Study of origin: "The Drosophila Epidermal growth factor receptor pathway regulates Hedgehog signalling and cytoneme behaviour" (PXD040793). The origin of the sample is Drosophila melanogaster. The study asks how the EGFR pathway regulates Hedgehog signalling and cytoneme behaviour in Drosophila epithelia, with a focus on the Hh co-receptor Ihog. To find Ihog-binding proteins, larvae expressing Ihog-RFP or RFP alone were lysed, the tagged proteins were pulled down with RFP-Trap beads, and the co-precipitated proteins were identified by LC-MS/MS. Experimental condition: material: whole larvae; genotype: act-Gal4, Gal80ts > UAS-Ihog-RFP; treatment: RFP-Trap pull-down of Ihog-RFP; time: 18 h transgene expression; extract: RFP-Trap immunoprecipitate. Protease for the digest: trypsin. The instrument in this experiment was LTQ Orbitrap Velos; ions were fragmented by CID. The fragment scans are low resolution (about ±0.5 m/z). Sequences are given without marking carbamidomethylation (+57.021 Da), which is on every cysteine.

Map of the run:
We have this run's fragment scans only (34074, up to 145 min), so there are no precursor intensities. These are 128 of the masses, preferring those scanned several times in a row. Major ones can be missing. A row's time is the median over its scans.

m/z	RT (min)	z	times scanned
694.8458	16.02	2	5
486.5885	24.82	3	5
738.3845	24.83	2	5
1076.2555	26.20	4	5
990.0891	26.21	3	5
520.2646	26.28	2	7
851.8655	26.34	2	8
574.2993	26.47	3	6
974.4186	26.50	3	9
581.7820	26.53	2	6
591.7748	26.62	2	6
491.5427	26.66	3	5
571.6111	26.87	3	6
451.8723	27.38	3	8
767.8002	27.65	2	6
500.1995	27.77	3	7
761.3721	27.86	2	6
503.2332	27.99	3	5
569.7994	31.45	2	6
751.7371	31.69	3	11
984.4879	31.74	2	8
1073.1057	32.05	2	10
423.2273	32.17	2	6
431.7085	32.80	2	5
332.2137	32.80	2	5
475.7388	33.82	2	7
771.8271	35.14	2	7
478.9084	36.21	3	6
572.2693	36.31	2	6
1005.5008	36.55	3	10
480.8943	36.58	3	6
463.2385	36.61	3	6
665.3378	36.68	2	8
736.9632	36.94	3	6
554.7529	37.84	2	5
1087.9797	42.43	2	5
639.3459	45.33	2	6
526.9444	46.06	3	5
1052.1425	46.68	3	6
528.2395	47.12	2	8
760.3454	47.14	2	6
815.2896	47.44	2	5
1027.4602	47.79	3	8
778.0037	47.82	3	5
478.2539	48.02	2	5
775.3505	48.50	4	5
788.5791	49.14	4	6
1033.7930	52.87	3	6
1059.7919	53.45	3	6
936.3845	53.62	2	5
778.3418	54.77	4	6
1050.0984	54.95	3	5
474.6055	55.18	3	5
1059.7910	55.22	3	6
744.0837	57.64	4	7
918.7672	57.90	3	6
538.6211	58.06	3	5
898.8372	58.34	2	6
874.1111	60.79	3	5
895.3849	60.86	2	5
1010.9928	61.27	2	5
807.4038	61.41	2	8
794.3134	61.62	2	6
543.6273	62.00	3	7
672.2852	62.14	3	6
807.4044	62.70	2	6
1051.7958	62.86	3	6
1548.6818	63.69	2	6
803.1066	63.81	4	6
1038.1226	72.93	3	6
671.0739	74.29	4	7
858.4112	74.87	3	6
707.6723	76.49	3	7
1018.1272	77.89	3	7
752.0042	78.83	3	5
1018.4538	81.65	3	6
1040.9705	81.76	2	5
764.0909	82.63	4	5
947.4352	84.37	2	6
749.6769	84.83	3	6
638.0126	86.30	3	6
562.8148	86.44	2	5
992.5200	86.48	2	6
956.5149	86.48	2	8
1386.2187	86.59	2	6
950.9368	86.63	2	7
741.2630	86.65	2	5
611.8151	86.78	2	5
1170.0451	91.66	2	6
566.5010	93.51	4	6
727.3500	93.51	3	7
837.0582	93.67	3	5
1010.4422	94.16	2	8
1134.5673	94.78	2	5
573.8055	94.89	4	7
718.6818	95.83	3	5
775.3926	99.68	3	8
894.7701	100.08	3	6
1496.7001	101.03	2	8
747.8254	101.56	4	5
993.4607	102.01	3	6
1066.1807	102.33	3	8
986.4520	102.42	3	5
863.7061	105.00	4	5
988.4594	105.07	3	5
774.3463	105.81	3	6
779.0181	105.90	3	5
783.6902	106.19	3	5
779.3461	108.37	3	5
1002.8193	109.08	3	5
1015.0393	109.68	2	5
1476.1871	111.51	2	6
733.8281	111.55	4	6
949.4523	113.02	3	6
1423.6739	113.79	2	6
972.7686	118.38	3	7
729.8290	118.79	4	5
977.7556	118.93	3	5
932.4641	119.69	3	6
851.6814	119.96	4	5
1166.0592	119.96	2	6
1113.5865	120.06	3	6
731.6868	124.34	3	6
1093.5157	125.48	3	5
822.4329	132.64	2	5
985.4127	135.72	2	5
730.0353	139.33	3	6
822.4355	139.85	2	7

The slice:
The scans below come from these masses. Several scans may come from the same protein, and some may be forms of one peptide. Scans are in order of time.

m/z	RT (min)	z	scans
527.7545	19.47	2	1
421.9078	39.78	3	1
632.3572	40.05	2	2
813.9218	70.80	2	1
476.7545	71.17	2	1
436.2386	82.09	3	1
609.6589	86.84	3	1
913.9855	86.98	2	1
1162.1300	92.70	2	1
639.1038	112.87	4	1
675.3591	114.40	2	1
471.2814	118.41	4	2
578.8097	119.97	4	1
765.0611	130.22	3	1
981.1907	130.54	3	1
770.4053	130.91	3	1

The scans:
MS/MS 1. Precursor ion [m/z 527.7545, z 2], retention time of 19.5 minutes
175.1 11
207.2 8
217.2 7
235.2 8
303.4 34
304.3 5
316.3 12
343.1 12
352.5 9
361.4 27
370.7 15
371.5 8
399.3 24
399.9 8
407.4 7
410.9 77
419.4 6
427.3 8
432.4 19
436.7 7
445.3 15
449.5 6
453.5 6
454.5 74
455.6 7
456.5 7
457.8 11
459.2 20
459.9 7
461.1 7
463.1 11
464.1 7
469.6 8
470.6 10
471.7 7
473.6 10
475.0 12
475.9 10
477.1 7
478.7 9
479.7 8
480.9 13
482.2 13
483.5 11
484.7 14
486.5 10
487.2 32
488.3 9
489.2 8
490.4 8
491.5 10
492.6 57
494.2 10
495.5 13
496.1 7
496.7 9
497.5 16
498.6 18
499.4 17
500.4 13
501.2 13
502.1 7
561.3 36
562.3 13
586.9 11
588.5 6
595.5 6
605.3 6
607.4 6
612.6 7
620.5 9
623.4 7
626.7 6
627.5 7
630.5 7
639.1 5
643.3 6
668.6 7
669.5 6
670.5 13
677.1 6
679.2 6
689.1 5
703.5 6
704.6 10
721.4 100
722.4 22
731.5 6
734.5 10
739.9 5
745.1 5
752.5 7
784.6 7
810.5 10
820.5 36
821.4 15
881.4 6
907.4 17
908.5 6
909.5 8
Best match: FSVCEEKR
ID confidence: 98%
Alternative assignments: nothing close
Protein: Apolipophorins (apolpp, Q9V496)
Fragment matches:
y1: 175.1
a2: 207.2
b2-H2O: 217.2
b2: 235.2
y2: 303.4
b3-H2O: 316.3
y5^2+: 361.4
y6^2+: 410.9
y7^2+: 454.5
b4: 494.2
y4: 561.3
y4 isotope: 562.3
b5-H2O: 605.3
b5: 623.4
y5-H2O: 703.5
y5: 721.4
y5 isotope: 722.4
b6: 752.5
y6: 820.5
y6 isotope: 821.4
y7: 907.4
y7 isotope: 908.5

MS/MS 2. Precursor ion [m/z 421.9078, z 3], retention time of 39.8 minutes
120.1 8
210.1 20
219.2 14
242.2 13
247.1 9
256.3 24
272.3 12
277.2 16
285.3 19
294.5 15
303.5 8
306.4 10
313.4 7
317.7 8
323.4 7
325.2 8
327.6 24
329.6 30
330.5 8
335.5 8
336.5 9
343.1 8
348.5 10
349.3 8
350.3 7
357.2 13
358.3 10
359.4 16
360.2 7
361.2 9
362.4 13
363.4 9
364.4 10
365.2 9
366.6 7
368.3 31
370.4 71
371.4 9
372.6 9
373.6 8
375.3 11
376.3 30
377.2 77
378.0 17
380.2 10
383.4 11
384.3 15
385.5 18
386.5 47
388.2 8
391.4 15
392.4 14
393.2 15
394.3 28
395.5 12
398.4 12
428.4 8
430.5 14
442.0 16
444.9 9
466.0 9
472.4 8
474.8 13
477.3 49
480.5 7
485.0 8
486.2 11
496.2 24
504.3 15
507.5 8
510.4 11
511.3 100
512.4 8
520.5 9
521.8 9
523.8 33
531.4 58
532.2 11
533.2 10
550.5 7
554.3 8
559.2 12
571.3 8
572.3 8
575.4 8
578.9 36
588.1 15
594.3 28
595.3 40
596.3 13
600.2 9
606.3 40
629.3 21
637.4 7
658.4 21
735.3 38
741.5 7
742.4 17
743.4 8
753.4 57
Best match: RQILFETTQK
ID confidence: 99%
Alternative assignments: nothing close
Protein: Apolipophorins (apolpp, Q9V496)
Fragment matches:
Imm-F: 120.1
a3: 370.4
y3: 376.3
y6^2+: 377.2
b6^2+: 394.3
b7^2+: 444.9
y4: 477.3
b4: 511.3
b4 isotope: 512.4
y9^2+: 554.3
y5: 606.3
b5: 658.4
y6: 753.4

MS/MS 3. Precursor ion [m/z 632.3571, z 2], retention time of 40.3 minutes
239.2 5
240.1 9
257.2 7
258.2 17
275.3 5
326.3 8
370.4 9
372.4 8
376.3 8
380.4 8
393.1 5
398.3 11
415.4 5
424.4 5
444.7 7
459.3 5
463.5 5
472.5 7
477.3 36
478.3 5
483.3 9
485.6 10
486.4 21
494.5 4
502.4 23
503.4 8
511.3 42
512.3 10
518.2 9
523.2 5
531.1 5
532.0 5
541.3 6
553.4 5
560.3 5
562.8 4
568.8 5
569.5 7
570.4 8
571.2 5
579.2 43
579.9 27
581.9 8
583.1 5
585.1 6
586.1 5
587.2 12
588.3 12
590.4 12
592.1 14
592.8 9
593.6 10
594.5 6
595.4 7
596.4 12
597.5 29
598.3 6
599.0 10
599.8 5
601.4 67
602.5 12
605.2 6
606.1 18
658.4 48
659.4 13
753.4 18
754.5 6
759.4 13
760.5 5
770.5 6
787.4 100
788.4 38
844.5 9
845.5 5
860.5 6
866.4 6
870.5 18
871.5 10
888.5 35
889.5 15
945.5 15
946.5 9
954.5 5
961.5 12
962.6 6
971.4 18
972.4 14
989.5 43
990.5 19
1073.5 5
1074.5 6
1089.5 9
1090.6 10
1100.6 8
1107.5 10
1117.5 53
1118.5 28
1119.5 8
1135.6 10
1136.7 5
The same neutral mass as scan 2, in a different charge state. Shared peaks include scan 2's b4, b5, y3, y4 and y6.
Best match: RQILFETTQK
ID confidence: 99%
Alternative assignments: nothing close
Protein: Apolipophorins (apolpp, Q9V496)
Fragment matches:
y3: 376.3
b3: 398.3
y4-H2O: 459.3
y4: 477.3
y4 isotope: 478.3
a4: 483.3
b4: 511.3
b4 isotope: 512.3
b5: 658.4
b5 isotope: 659.4
y6: 753.4
y6 isotope: 754.5
a6: 759.4
b6-NH3: 770.5
b6: 787.4
b6 isotope: 788.4
y7: 866.4
b7-H2O: 870.5
b7-H2O isotope: 871.5
b7: 888.5
b7 isotope: 889.5
b8-H2O: 971.4
b8-H2O isotope: 972.4
b8: 989.5
b8 isotope: 990.5
y9-NH3: 1090.6
b9-NH3: 1100.6
y9: 1107.5
b9: 1117.5
b9 isotope: 1118.5

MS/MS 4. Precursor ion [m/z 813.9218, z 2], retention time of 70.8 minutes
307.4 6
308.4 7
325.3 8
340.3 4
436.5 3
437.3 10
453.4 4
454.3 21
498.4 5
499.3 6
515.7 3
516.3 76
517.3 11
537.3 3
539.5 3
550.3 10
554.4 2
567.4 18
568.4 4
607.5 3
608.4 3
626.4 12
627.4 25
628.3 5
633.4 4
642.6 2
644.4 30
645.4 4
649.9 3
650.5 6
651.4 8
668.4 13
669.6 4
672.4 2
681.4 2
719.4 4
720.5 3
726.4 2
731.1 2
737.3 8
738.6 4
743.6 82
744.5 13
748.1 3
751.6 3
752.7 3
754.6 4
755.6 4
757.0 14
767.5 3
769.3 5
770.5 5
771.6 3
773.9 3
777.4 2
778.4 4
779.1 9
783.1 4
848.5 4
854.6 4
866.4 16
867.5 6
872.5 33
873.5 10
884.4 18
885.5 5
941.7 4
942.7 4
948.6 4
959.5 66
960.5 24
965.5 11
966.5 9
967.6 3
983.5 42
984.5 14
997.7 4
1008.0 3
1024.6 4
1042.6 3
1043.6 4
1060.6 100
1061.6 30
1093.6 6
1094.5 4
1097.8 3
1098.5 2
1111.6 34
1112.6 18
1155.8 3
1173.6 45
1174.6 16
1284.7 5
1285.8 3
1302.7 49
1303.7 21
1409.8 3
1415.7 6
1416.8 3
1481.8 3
Best match: NPIEITSEVQPNSAK
ID confidence: 99%
Alternative assignments: nothing close
Protein: Apolipophorins (apolpp, Q9V496)
Fragment matches:
b3: 325.3
b4-NH3: 437.3
b4: 454.3
y5-H2O: 498.4
y5-NH3: 499.3
y5: 516.3
y5 isotope: 517.3
b5-NH3: 550.3
b5: 567.4
b5 isotope: 568.4
y6-H2O: 626.4
y6-NH3: 627.4
y6-NH3 isotope: 628.3
y6: 644.4
y6 isotope: 645.4
b6-NH3: 651.4
b6: 668.4
b6 isotope: 669.6
y7-NH3: 726.4
y7: 743.6
y7 isotope: 744.5
y14^2+: 757.0
b8-H2O: 866.4
y8: 872.5
y8 isotope: 873.5
b8: 884.4
b8 isotope: 885.5
y9: 959.5
y9 isotope: 960.5
b9-H2O: 965.5
b9: 983.5
b9 isotope: 984.5
y10-H2O: 1042.6
y10-NH3: 1043.6
y10: 1060.6
y10 isotope: 1061.6
b10-H2O: 1093.6
b10: 1111.6
b10 isotope: 1112.6
y11: 1173.6
y11 isotope: 1174.6
y12-H2O: 1284.7
y12: 1302.7
y12 isotope: 1303.7
b13: 1409.8
y13: 1415.7
y13 isotope: 1416.8

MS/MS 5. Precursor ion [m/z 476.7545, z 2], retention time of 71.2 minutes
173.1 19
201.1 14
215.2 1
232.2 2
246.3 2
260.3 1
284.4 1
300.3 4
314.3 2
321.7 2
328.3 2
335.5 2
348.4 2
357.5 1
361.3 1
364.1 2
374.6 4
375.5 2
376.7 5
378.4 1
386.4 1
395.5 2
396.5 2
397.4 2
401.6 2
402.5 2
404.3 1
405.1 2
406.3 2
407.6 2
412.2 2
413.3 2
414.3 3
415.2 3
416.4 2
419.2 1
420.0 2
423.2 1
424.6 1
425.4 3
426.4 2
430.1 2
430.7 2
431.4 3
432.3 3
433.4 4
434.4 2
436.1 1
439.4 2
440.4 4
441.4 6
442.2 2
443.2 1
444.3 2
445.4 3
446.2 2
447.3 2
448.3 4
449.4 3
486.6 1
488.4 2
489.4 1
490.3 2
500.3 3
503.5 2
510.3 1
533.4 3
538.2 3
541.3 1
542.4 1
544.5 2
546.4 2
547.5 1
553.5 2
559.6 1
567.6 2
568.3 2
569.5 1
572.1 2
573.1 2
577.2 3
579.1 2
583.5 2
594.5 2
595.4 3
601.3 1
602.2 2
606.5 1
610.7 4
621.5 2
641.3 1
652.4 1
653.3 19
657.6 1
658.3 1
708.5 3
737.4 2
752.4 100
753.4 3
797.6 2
Best match: SIVDIYDK
ID confidence: 95%
Alternative assignments: nothing close
Protein: Apolipophorins (apolpp, Q9V496)
Fragment matches:
a2: 173.1
b2: 201.1
b3: 300.3
b4: 415.2
y5: 653.3
y6: 752.4
y6 isotope: 753.4

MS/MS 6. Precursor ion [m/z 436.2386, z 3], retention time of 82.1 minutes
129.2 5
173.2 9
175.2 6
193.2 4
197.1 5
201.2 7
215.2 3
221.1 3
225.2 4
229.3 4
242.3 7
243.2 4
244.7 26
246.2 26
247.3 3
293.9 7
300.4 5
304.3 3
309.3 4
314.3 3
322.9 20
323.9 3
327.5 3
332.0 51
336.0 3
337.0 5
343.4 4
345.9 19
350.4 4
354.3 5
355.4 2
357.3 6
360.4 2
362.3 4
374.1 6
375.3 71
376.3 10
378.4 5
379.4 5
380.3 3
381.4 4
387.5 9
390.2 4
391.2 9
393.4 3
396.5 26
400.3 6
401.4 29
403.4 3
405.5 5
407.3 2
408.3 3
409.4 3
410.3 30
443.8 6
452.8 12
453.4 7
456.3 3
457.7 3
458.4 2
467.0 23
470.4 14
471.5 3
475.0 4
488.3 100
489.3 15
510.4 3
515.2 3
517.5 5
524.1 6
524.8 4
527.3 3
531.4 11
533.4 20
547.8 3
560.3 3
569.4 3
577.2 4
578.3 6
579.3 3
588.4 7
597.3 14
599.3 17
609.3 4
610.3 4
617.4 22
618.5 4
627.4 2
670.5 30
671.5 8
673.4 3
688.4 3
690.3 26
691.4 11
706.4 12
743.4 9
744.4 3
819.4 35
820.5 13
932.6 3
Best match: LKLDGYELEAR
ID confidence: 99%
Alternative assignments: nothing close
Protein: Apolipophorins (apolpp, Q9V496)
Fragment matches:
y1: 175.2
b2-NH3: 225.2
b2: 242.3
y4^2+: 244.7
y2: 246.2
b6^2+: 345.9
y3: 375.3
y3 isotope: 376.3
y6^2+: 391.2
b7-H2O^2+: 401.4
b7^2+ or y7-H2O^2+: 410.3
b8^2+: 467.0
b4: 470.4
b4 isotope: 471.5
y4: 488.3
y4 isotope: 489.3
b5: 527.3
b9^2+: 531.4
y9^2+: 533.4
y10^2+: 597.3
y5-H2O: 599.3
y5: 617.4
y5 isotope: 618.5
b6: 690.3
b6 isotope: 691.4
b7: 819.4
b7 isotope: 820.5

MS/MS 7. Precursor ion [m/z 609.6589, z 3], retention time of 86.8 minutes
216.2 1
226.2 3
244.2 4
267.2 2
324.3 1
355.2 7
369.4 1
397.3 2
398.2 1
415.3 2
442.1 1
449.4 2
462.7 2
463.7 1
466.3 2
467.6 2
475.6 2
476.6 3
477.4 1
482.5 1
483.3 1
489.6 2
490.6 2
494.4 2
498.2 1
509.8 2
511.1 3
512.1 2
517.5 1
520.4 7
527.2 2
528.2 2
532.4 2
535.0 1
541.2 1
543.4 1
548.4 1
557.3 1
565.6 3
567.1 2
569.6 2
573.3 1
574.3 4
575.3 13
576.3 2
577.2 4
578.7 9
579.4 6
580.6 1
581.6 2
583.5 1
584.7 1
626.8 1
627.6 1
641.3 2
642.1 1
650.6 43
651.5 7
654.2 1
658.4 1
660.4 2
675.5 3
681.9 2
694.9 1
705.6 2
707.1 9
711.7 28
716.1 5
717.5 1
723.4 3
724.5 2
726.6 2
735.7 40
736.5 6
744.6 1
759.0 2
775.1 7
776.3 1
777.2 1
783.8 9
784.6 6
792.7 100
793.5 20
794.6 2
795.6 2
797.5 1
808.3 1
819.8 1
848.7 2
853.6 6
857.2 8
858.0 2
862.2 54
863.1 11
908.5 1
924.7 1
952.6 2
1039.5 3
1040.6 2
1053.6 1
Best match: NENGIIFSGTATYALKK
ID confidence: 99%
Alternative assignments: nothing close
Protein: Apolipophorins (apolpp, Q9V496)
Fragment matches:
b2: 244.2
b4: 415.3
y10^2+: 520.4
b5: 528.2
y12^2+: 650.6
y13^2+: 707.1
b14-H2O^2+: 711.7
y6: 723.4
y14^2+: 735.7
y15-H2O^2+ or y15-NH3^2+: 783.8
y15^2+: 792.7
y16^2+: 857.2
y9: 952.6
y10: 1039.5
y10 isotope: 1040.6

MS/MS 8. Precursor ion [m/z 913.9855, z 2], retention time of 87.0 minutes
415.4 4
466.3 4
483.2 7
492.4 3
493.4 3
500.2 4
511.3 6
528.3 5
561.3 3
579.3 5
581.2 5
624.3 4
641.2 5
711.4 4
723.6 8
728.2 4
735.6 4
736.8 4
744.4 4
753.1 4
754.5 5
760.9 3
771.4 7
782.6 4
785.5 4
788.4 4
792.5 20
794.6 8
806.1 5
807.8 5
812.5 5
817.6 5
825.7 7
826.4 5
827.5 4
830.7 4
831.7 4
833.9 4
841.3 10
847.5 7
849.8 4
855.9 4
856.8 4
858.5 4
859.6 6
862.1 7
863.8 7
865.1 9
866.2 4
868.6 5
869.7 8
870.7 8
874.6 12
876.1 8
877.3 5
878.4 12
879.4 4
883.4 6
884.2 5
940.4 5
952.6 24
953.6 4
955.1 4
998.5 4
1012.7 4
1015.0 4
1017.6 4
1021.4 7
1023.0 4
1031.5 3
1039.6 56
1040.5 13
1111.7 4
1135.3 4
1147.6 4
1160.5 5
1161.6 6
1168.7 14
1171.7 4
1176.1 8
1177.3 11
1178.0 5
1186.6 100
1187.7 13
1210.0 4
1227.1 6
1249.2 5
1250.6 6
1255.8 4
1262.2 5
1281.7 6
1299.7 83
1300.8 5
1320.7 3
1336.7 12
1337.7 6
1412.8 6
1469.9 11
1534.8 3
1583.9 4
The same neutral mass as scan 7, at another charge and at about the same time. The peaks in common include that scan's b5, y6, y9, y10 and y15^2+.
Best match: NENGIIFSGTATYALKK
ID confidence: 99%
Alternative assignments: nothing close
Protein: Apolipophorins (apolpp, Q9V496)
Fragment matches:
a5: 500.2
b5: 528.3
b6-NH3: 624.3
y6: 723.6
b7-NH3: 771.4
b7: 788.4
y15^2+: 792.5
y7: 794.6
b16^2+: 841.3
a8: 847.5
b8-NH3: 858.5
y9: 952.6
y9 isotope: 953.6
y10: 1039.6
y10 isotope: 1040.5
y11-H2O: 1168.7
y11: 1186.6
y11 isotope: 1187.7
y12-H2O: 1281.7
y12: 1299.7
y12 isotope: 1300.8
y13: 1412.8
y14: 1469.9
b15-H2O: 1534.8
y15: 1583.9

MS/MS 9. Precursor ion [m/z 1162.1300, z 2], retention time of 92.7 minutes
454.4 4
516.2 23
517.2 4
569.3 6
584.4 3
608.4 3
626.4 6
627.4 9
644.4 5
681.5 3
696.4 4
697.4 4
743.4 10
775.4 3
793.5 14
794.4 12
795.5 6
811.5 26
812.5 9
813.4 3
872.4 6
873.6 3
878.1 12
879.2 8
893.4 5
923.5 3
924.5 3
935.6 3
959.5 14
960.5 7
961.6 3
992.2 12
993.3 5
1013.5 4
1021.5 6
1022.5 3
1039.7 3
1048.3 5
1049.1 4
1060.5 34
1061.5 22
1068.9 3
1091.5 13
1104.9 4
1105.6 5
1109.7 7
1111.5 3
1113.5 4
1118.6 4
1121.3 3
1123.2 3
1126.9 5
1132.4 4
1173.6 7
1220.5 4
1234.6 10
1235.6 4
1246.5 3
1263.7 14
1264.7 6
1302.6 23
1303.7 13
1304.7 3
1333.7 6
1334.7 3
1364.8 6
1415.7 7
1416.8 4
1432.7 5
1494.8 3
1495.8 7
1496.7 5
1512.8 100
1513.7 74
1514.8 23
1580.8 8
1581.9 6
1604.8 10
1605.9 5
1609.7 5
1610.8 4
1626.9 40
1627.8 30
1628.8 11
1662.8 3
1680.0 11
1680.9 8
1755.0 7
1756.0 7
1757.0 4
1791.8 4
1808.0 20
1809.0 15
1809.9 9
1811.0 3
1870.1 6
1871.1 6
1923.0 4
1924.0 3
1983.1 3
Compared with scan 4, the neutral mass is about 696.42 Da heavier. The peaks in common include scan 4's y6, y7, y8, y9, y10, y11, y12 and y13. Moved by the same mass: that scan's b3 to 1021.5 (b9 here), b5 to 1263.7 (b11 here), b6 to 1364.8 (b12 here), b8 to 1580.8 (b14 here), b9 to 1680.0 (b15 here).
Best match: VQILDKNPIEITSEVQPNSAK
ID confidence: 99%
Alternative assignments: nothing close
Protein: Apolipophorins (apolpp, Q9V496)
Fragment matches:
b4: 454.4
y5: 516.2
y5 isotope: 517.2
b5: 569.3
y6-H2O: 626.4
y6-NH3: 627.4
y6: 644.4
b6: 697.4
y7: 743.4
b7-H2O: 793.5
b7: 811.5
b7 isotope: 812.5
y8: 872.4
y16^2+: 878.1
y17^2+: 935.6
y9: 959.5
y9 isotope: 960.5
y18^2+: 992.2
b9: 1021.5
b9 isotope: 1022.5
y10: 1060.5
y10 isotope: 1061.5
y11: 1173.6
b11: 1263.7
b11 isotope: 1264.7
y12: 1302.6
y12 isotope: 1303.7
b12: 1364.8
y13: 1415.7
y13 isotope: 1416.8
y14-H2O: 1494.8
y14-NH3: 1495.8
y14-NH3 isotope: 1496.7
y14: 1512.8
y14 isotope: 1513.7
b14: 1580.8
b14 isotope: 1581.9
y15-NH3: 1609.7
y15-NH3 isotope: 1610.8
y15: 1626.9
y15 isotope: 1627.8
b15: 1680.0
b15 isotope: 1680.9
y16: 1755.0
y16 isotope: 1756.0
b16: 1808.0
b16 isotope: 1809.0
y17: 1870.1
y17 isotope: 1871.1
y18: 1983.1

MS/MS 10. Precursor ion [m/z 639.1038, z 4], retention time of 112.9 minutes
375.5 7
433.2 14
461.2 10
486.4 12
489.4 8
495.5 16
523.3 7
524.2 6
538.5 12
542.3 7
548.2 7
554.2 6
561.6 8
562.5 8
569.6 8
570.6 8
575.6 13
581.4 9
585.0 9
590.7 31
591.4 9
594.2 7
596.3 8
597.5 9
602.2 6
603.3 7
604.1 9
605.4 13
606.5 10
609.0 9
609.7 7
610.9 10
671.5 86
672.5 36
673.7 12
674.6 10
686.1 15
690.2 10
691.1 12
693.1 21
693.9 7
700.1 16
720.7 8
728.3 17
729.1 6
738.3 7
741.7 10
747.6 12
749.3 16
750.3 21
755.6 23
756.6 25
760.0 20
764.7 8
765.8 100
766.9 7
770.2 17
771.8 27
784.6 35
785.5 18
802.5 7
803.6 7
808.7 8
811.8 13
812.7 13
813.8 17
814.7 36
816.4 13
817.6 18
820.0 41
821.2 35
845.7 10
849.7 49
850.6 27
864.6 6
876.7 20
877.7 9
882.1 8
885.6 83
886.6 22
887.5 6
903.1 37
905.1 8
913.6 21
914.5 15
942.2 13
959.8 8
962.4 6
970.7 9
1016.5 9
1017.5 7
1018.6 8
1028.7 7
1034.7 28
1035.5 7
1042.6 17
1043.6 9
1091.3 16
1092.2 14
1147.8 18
Best match: LKQEHIDNEKYIEELGQLLIK
ID confidence: 99%
Alternative assignments: nothing close
Protein: Apolipophorins (apolpp, Q9V496)
Fragment matches:
y4: 486.4
b14^3+: 590.7
y6: 671.5
y6 isotope: 672.5
b11^2+: 700.1
b12^2+: 756.6
y7: 784.6
y7 isotope: 785.5
y14^2+: 845.7
b7: 864.6
b14^2+: 885.6
y15^2+: 903.1
y8: 913.6
y8 isotope: 914.5
b15^2+: 942.2
y16^2+: 959.8
b16^2+: 970.7
b17^2+: 1034.7
y9: 1042.6
y9 isotope: 1043.6
b18^2+: 1091.3
b19^2+ or y19-H2O^2+: 1147.8

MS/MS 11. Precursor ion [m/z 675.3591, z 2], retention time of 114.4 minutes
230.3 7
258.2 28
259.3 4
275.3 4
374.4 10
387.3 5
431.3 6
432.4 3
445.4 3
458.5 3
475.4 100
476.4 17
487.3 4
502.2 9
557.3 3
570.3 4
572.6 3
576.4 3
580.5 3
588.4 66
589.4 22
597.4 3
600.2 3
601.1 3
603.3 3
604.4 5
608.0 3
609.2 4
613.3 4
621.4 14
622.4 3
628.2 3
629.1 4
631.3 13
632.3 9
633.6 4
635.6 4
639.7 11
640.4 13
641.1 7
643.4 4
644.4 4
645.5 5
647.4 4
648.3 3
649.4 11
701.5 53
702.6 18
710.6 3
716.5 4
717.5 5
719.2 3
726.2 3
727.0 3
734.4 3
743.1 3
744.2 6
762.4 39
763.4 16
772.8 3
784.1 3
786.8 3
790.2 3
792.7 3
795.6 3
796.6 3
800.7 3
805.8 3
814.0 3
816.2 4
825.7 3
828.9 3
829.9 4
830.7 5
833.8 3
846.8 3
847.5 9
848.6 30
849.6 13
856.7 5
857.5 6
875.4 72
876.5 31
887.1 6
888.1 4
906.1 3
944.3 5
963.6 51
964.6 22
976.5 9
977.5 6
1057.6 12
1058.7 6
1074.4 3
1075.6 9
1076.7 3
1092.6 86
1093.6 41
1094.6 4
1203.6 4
Best match: AWEDFIITVQK
ID confidence: 99%
Alternative assignments: nothing close
Protein: Apolipophorins (apolpp, Q9V496)
Fragment matches:
a2: 230.3
b2: 258.2
y2: 275.3
y3: 374.4
b3: 387.3
y4: 475.4
y4 isotope: 476.4
b4: 502.2
y5: 588.4
y5 isotope: 589.4
b5-H2O: 631.3
b5: 649.4
y6: 701.5
y6 isotope: 702.6
a6: 734.4
b6: 762.4
b6 isotope: 763.4
y7-H2O: 830.7
a7: 847.5
y7: 848.6
y7 isotope: 849.6
b7-H2O: 857.5
b7: 875.4
b7 isotope: 876.5
y8: 963.6
y8 isotope: 964.6
b8: 976.5
b8 isotope: 977.5
b9-H2O: 1057.6
b9-H2O isotope: 1058.7
b9: 1075.6
b9 isotope: 1076.7
y9: 1092.6
y9 isotope: 1093.6
b10: 1203.6

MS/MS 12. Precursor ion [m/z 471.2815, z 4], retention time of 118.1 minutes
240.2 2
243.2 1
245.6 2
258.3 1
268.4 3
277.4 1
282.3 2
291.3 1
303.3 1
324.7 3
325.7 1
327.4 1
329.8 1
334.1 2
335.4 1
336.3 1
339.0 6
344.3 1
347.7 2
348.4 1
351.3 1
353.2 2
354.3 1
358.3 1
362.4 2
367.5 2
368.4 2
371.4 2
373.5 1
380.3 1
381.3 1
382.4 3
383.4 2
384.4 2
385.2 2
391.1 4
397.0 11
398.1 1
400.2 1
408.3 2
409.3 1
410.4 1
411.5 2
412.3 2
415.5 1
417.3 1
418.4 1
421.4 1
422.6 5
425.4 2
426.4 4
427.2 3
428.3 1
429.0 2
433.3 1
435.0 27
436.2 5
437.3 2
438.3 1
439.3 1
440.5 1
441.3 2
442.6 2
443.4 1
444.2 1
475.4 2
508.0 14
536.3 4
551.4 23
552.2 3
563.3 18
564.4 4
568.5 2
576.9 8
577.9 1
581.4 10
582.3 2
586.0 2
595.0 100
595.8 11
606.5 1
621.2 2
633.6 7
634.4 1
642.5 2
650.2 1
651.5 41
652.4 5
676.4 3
Best match: EKPIIISSIAELLGDRK
ID confidence: 99%
Alternative assignments: nothing close
Protein: Apolipophorins (apolpp, Q9V496)
Fragment matches:
y11^3+: 397.0
b8^2+: 435.0
y9^2+: 508.0
y10^2+: 551.4
b5-H2O: 563.3
b5: 581.4
b5 isotope: 582.3
y11^2+: 595.0
y12^2+: 651.5
b6-H2O: 676.4

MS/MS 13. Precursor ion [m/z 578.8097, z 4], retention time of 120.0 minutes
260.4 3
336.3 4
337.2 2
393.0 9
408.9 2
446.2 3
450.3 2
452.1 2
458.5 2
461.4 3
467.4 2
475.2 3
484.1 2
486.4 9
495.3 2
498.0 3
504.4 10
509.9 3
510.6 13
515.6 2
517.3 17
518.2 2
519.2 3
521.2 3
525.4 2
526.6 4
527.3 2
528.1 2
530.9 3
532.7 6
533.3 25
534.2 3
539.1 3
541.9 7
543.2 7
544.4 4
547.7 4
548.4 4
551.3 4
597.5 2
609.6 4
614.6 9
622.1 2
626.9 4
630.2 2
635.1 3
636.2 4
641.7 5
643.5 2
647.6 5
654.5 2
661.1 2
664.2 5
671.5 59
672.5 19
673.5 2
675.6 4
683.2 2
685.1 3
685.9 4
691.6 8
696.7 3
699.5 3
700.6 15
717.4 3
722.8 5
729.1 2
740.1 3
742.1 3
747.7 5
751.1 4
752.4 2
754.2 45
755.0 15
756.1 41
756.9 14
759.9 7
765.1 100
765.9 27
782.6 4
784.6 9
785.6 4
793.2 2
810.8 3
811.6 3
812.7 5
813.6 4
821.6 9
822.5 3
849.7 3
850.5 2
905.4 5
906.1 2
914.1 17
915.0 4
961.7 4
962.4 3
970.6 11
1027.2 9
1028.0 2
Against scan 10, the neutral mass is about 241.18 Da lighter. The peaks in common include that scan's y4, y6 and y7. Moved by the same mass, divided by the ion's charge: scan 10's b14^2+ to 765.1 (b12^2+ here), b14^3+ to 510.6 (b12^3+ here), b15^2+ to 821.6 (b13^2+ here), b17^2+ to 914.1 (b15^2+ here), b18^2+ to 970.6 (b16^2+ here).
Best match: QEHIDNEKYIEELGQLLIK
ID confidence: 99%
Alternative assignments: nothing close
Protein: Apolipophorins (apolpp, Q9V496)
Fragment matches:
y7^2+: 393.0
y4: 486.4
b12^3+: 510.6
y5: 614.6
y6: 671.5
y6 isotope: 672.5
b11-H2O^2+: 691.6
b11^2+: 700.6
b12-H2O^2+: 756.1
b12^2+: 765.1
y7: 784.6
y7 isotope: 785.6
b13^2+: 821.6
b15^2+: 914.1
b16^2+: 970.6
b17^2+: 1027.2

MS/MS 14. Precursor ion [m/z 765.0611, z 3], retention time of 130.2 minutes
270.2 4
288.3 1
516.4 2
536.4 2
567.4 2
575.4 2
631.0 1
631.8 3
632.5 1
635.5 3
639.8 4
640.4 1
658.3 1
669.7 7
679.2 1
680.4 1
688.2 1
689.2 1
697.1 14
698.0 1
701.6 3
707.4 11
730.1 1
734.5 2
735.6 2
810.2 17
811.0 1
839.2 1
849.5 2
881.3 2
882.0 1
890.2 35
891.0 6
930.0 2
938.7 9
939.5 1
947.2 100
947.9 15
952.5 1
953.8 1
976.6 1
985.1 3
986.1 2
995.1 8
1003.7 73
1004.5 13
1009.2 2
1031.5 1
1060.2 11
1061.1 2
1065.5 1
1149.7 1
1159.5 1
Best match: SSILNCLLNENWDVVFNKK
ID confidence: 99%
Alternative assignments: nothing close
Protein: Apolipophorins (apolpp, Q9V496)
Fragment matches:
b3-H2O: 270.2
y5: 635.5
y10^2+: 639.8
y16^3+: 669.7
y11^2+: 697.1
y17^3+: 707.4
y6: 734.5
y13^2+: 810.2
y7: 849.5
y14^2+: 890.2
y15^2+: 947.2
y16^2+: 1003.7
y17^2+: 1060.2

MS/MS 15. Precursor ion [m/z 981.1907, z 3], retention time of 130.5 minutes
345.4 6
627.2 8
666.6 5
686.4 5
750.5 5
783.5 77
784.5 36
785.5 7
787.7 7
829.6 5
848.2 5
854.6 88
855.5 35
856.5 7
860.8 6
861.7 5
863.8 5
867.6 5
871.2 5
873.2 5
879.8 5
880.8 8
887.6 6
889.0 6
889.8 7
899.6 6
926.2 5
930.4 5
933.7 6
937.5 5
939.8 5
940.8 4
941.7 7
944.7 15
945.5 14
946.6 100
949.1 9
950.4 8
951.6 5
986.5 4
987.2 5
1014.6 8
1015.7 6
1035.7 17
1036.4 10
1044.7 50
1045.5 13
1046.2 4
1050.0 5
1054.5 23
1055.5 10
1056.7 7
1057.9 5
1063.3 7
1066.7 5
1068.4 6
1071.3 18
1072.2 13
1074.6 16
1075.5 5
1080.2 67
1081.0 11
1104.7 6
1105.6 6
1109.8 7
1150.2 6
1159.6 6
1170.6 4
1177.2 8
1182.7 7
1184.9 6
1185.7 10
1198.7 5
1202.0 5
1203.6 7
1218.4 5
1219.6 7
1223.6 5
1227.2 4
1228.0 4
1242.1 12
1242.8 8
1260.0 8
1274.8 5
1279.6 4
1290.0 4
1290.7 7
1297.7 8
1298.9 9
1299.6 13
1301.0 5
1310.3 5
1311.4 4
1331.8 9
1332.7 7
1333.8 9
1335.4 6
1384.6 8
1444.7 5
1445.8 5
Best match: LLDYKNDIVQELEADQSIAPIIDGIR
ID confidence: 99%
Alternative assignments: nothing close
Protein: Apolipophorins (apolpp, Q9V496)
Fragment matches:
y3: 345.4
y6: 686.4
y7: 783.5
y7 isotope: 784.5
y8: 854.6
y8 isotope: 855.5
b15^2+: 880.8
b16^2+: 944.7
b18-H2O^2+: 1035.7
b18^2+: 1044.7
y10: 1054.5
y10 isotope: 1055.5
b19-H2O^2+: 1071.3
b9: 1074.6
b9 isotope: 1075.5
b19^2+: 1080.2
y11: 1182.7
b22^2+: 1242.1
y12: 1297.7
b23^2+: 1299.6
b11: 1331.8
b11 isotope: 1332.7
b25^2+: 1384.6
b12: 1444.7
b12 isotope: 1445.8

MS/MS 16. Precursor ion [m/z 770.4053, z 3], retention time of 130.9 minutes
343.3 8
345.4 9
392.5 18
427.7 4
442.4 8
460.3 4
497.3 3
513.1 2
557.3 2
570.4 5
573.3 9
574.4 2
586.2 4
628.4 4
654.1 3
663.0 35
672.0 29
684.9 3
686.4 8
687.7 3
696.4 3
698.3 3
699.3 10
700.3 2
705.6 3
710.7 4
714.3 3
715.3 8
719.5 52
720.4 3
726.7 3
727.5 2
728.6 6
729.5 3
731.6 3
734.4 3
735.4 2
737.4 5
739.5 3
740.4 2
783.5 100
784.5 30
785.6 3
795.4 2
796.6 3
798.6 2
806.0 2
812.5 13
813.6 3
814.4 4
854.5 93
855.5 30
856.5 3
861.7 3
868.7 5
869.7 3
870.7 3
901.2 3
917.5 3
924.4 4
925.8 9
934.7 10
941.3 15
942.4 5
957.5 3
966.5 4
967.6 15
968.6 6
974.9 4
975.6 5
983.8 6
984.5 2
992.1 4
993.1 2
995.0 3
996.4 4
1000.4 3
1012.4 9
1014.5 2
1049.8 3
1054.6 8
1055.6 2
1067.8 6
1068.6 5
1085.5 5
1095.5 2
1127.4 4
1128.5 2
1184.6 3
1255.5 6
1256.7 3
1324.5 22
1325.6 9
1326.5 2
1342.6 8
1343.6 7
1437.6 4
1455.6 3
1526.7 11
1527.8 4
Compared with scan 15, the neutral mass is about 632.36 Da lighter. The peaks in common include scan 15's y3, y6, y7, y8 and y10. Shifted by that mass: that scan's b11 to 699.3 (b6 here).
Best match: NDIVQELEADQSIAPIIDGIR
ID confidence: 99%
Alternative assignments: nothing close
Protein: Apolipophorins (apolpp, Q9V496)
Fragment matches:
b3: 343.3
y3: 345.4
y7^2+: 392.5
y4: 460.3
b5: 570.4
y5: 573.3
y5 isotope: 574.4
b12-H2O^2+: 663.0
b12^2+: 672.0
y13^2+: 684.9
y6: 686.4
b6: 699.3
b6 isotope: 700.3
b13-H2O^2+: 719.5
y7: 783.5
y7 isotope: 784.5
b7-NH3: 795.4
y15^2+: 806.0
b7 or b15^2+: 812.5
y8: 854.5
y8 isotope: 855.5
b8-NH3: 924.4
b17^2+ or y17-H2O^2+: 925.8
y17^2+: 934.7
b8: 941.3
b8 isotope: 942.4
y9: 967.6
y9 isotope: 968.6
b9: 1012.4
y10: 1054.6
y10 isotope: 1055.6
b10: 1127.4
b10 isotope: 1128.5
b11: 1255.5
b11 isotope: 1256.7
b12: 1342.6
b12 isotope: 1343.6
b13: 1455.6
b14: 1526.7
b14 isotope: 1527.8

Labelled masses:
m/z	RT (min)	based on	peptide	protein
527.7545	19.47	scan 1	FSVCEEKR	apolpp
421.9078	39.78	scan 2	RQILFETTQK	apolpp
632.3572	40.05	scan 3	RQILFETTQK	apolpp
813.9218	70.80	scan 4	NPIEITSEVQPNSAK	apolpp
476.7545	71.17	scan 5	SIVDIYDK	apolpp
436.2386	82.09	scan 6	LKLDGYELEAR	apolpp
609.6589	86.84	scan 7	NENGIIFSGTATYALKK	apolpp
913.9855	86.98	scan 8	NENGIIFSGTATYALKK	apolpp
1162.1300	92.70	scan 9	VQILDKNPIEITSEVQPNSAK	apolpp
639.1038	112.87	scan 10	LKQEHIDNEKYIEELGQLLIK	apolpp
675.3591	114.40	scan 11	AWEDFIITVQK	apolpp
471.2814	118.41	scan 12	EKPIIISSIAELLGDRK	apolpp
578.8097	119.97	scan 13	QEHIDNEKYIEELGQLLIK	apolpp
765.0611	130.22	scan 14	SSILNCLLNENWDVVFNKK	apolpp
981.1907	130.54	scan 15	LLDYKNDIVQELEADQSIAPIIDGIR	apolpp
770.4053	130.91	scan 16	NDIVQELEADQSIAPIIDGIR	apolpp

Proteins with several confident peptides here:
- Scans 1, 2, 3, 4, 5, 6, 7, 8, 9, 10, 11, 12, 13, 14, 15 and 16: 14 peptides of Apolipophorins (apolpp, Q9V496). These scans cover residues 1882-1898, 1938-1948, 1960-1976, 2045-2052, 2141-2150, 2344-2364, 2474-2499, 2526-2533, 2545-2555, 2687-2707 and 2755-2773 of its 3351 residues.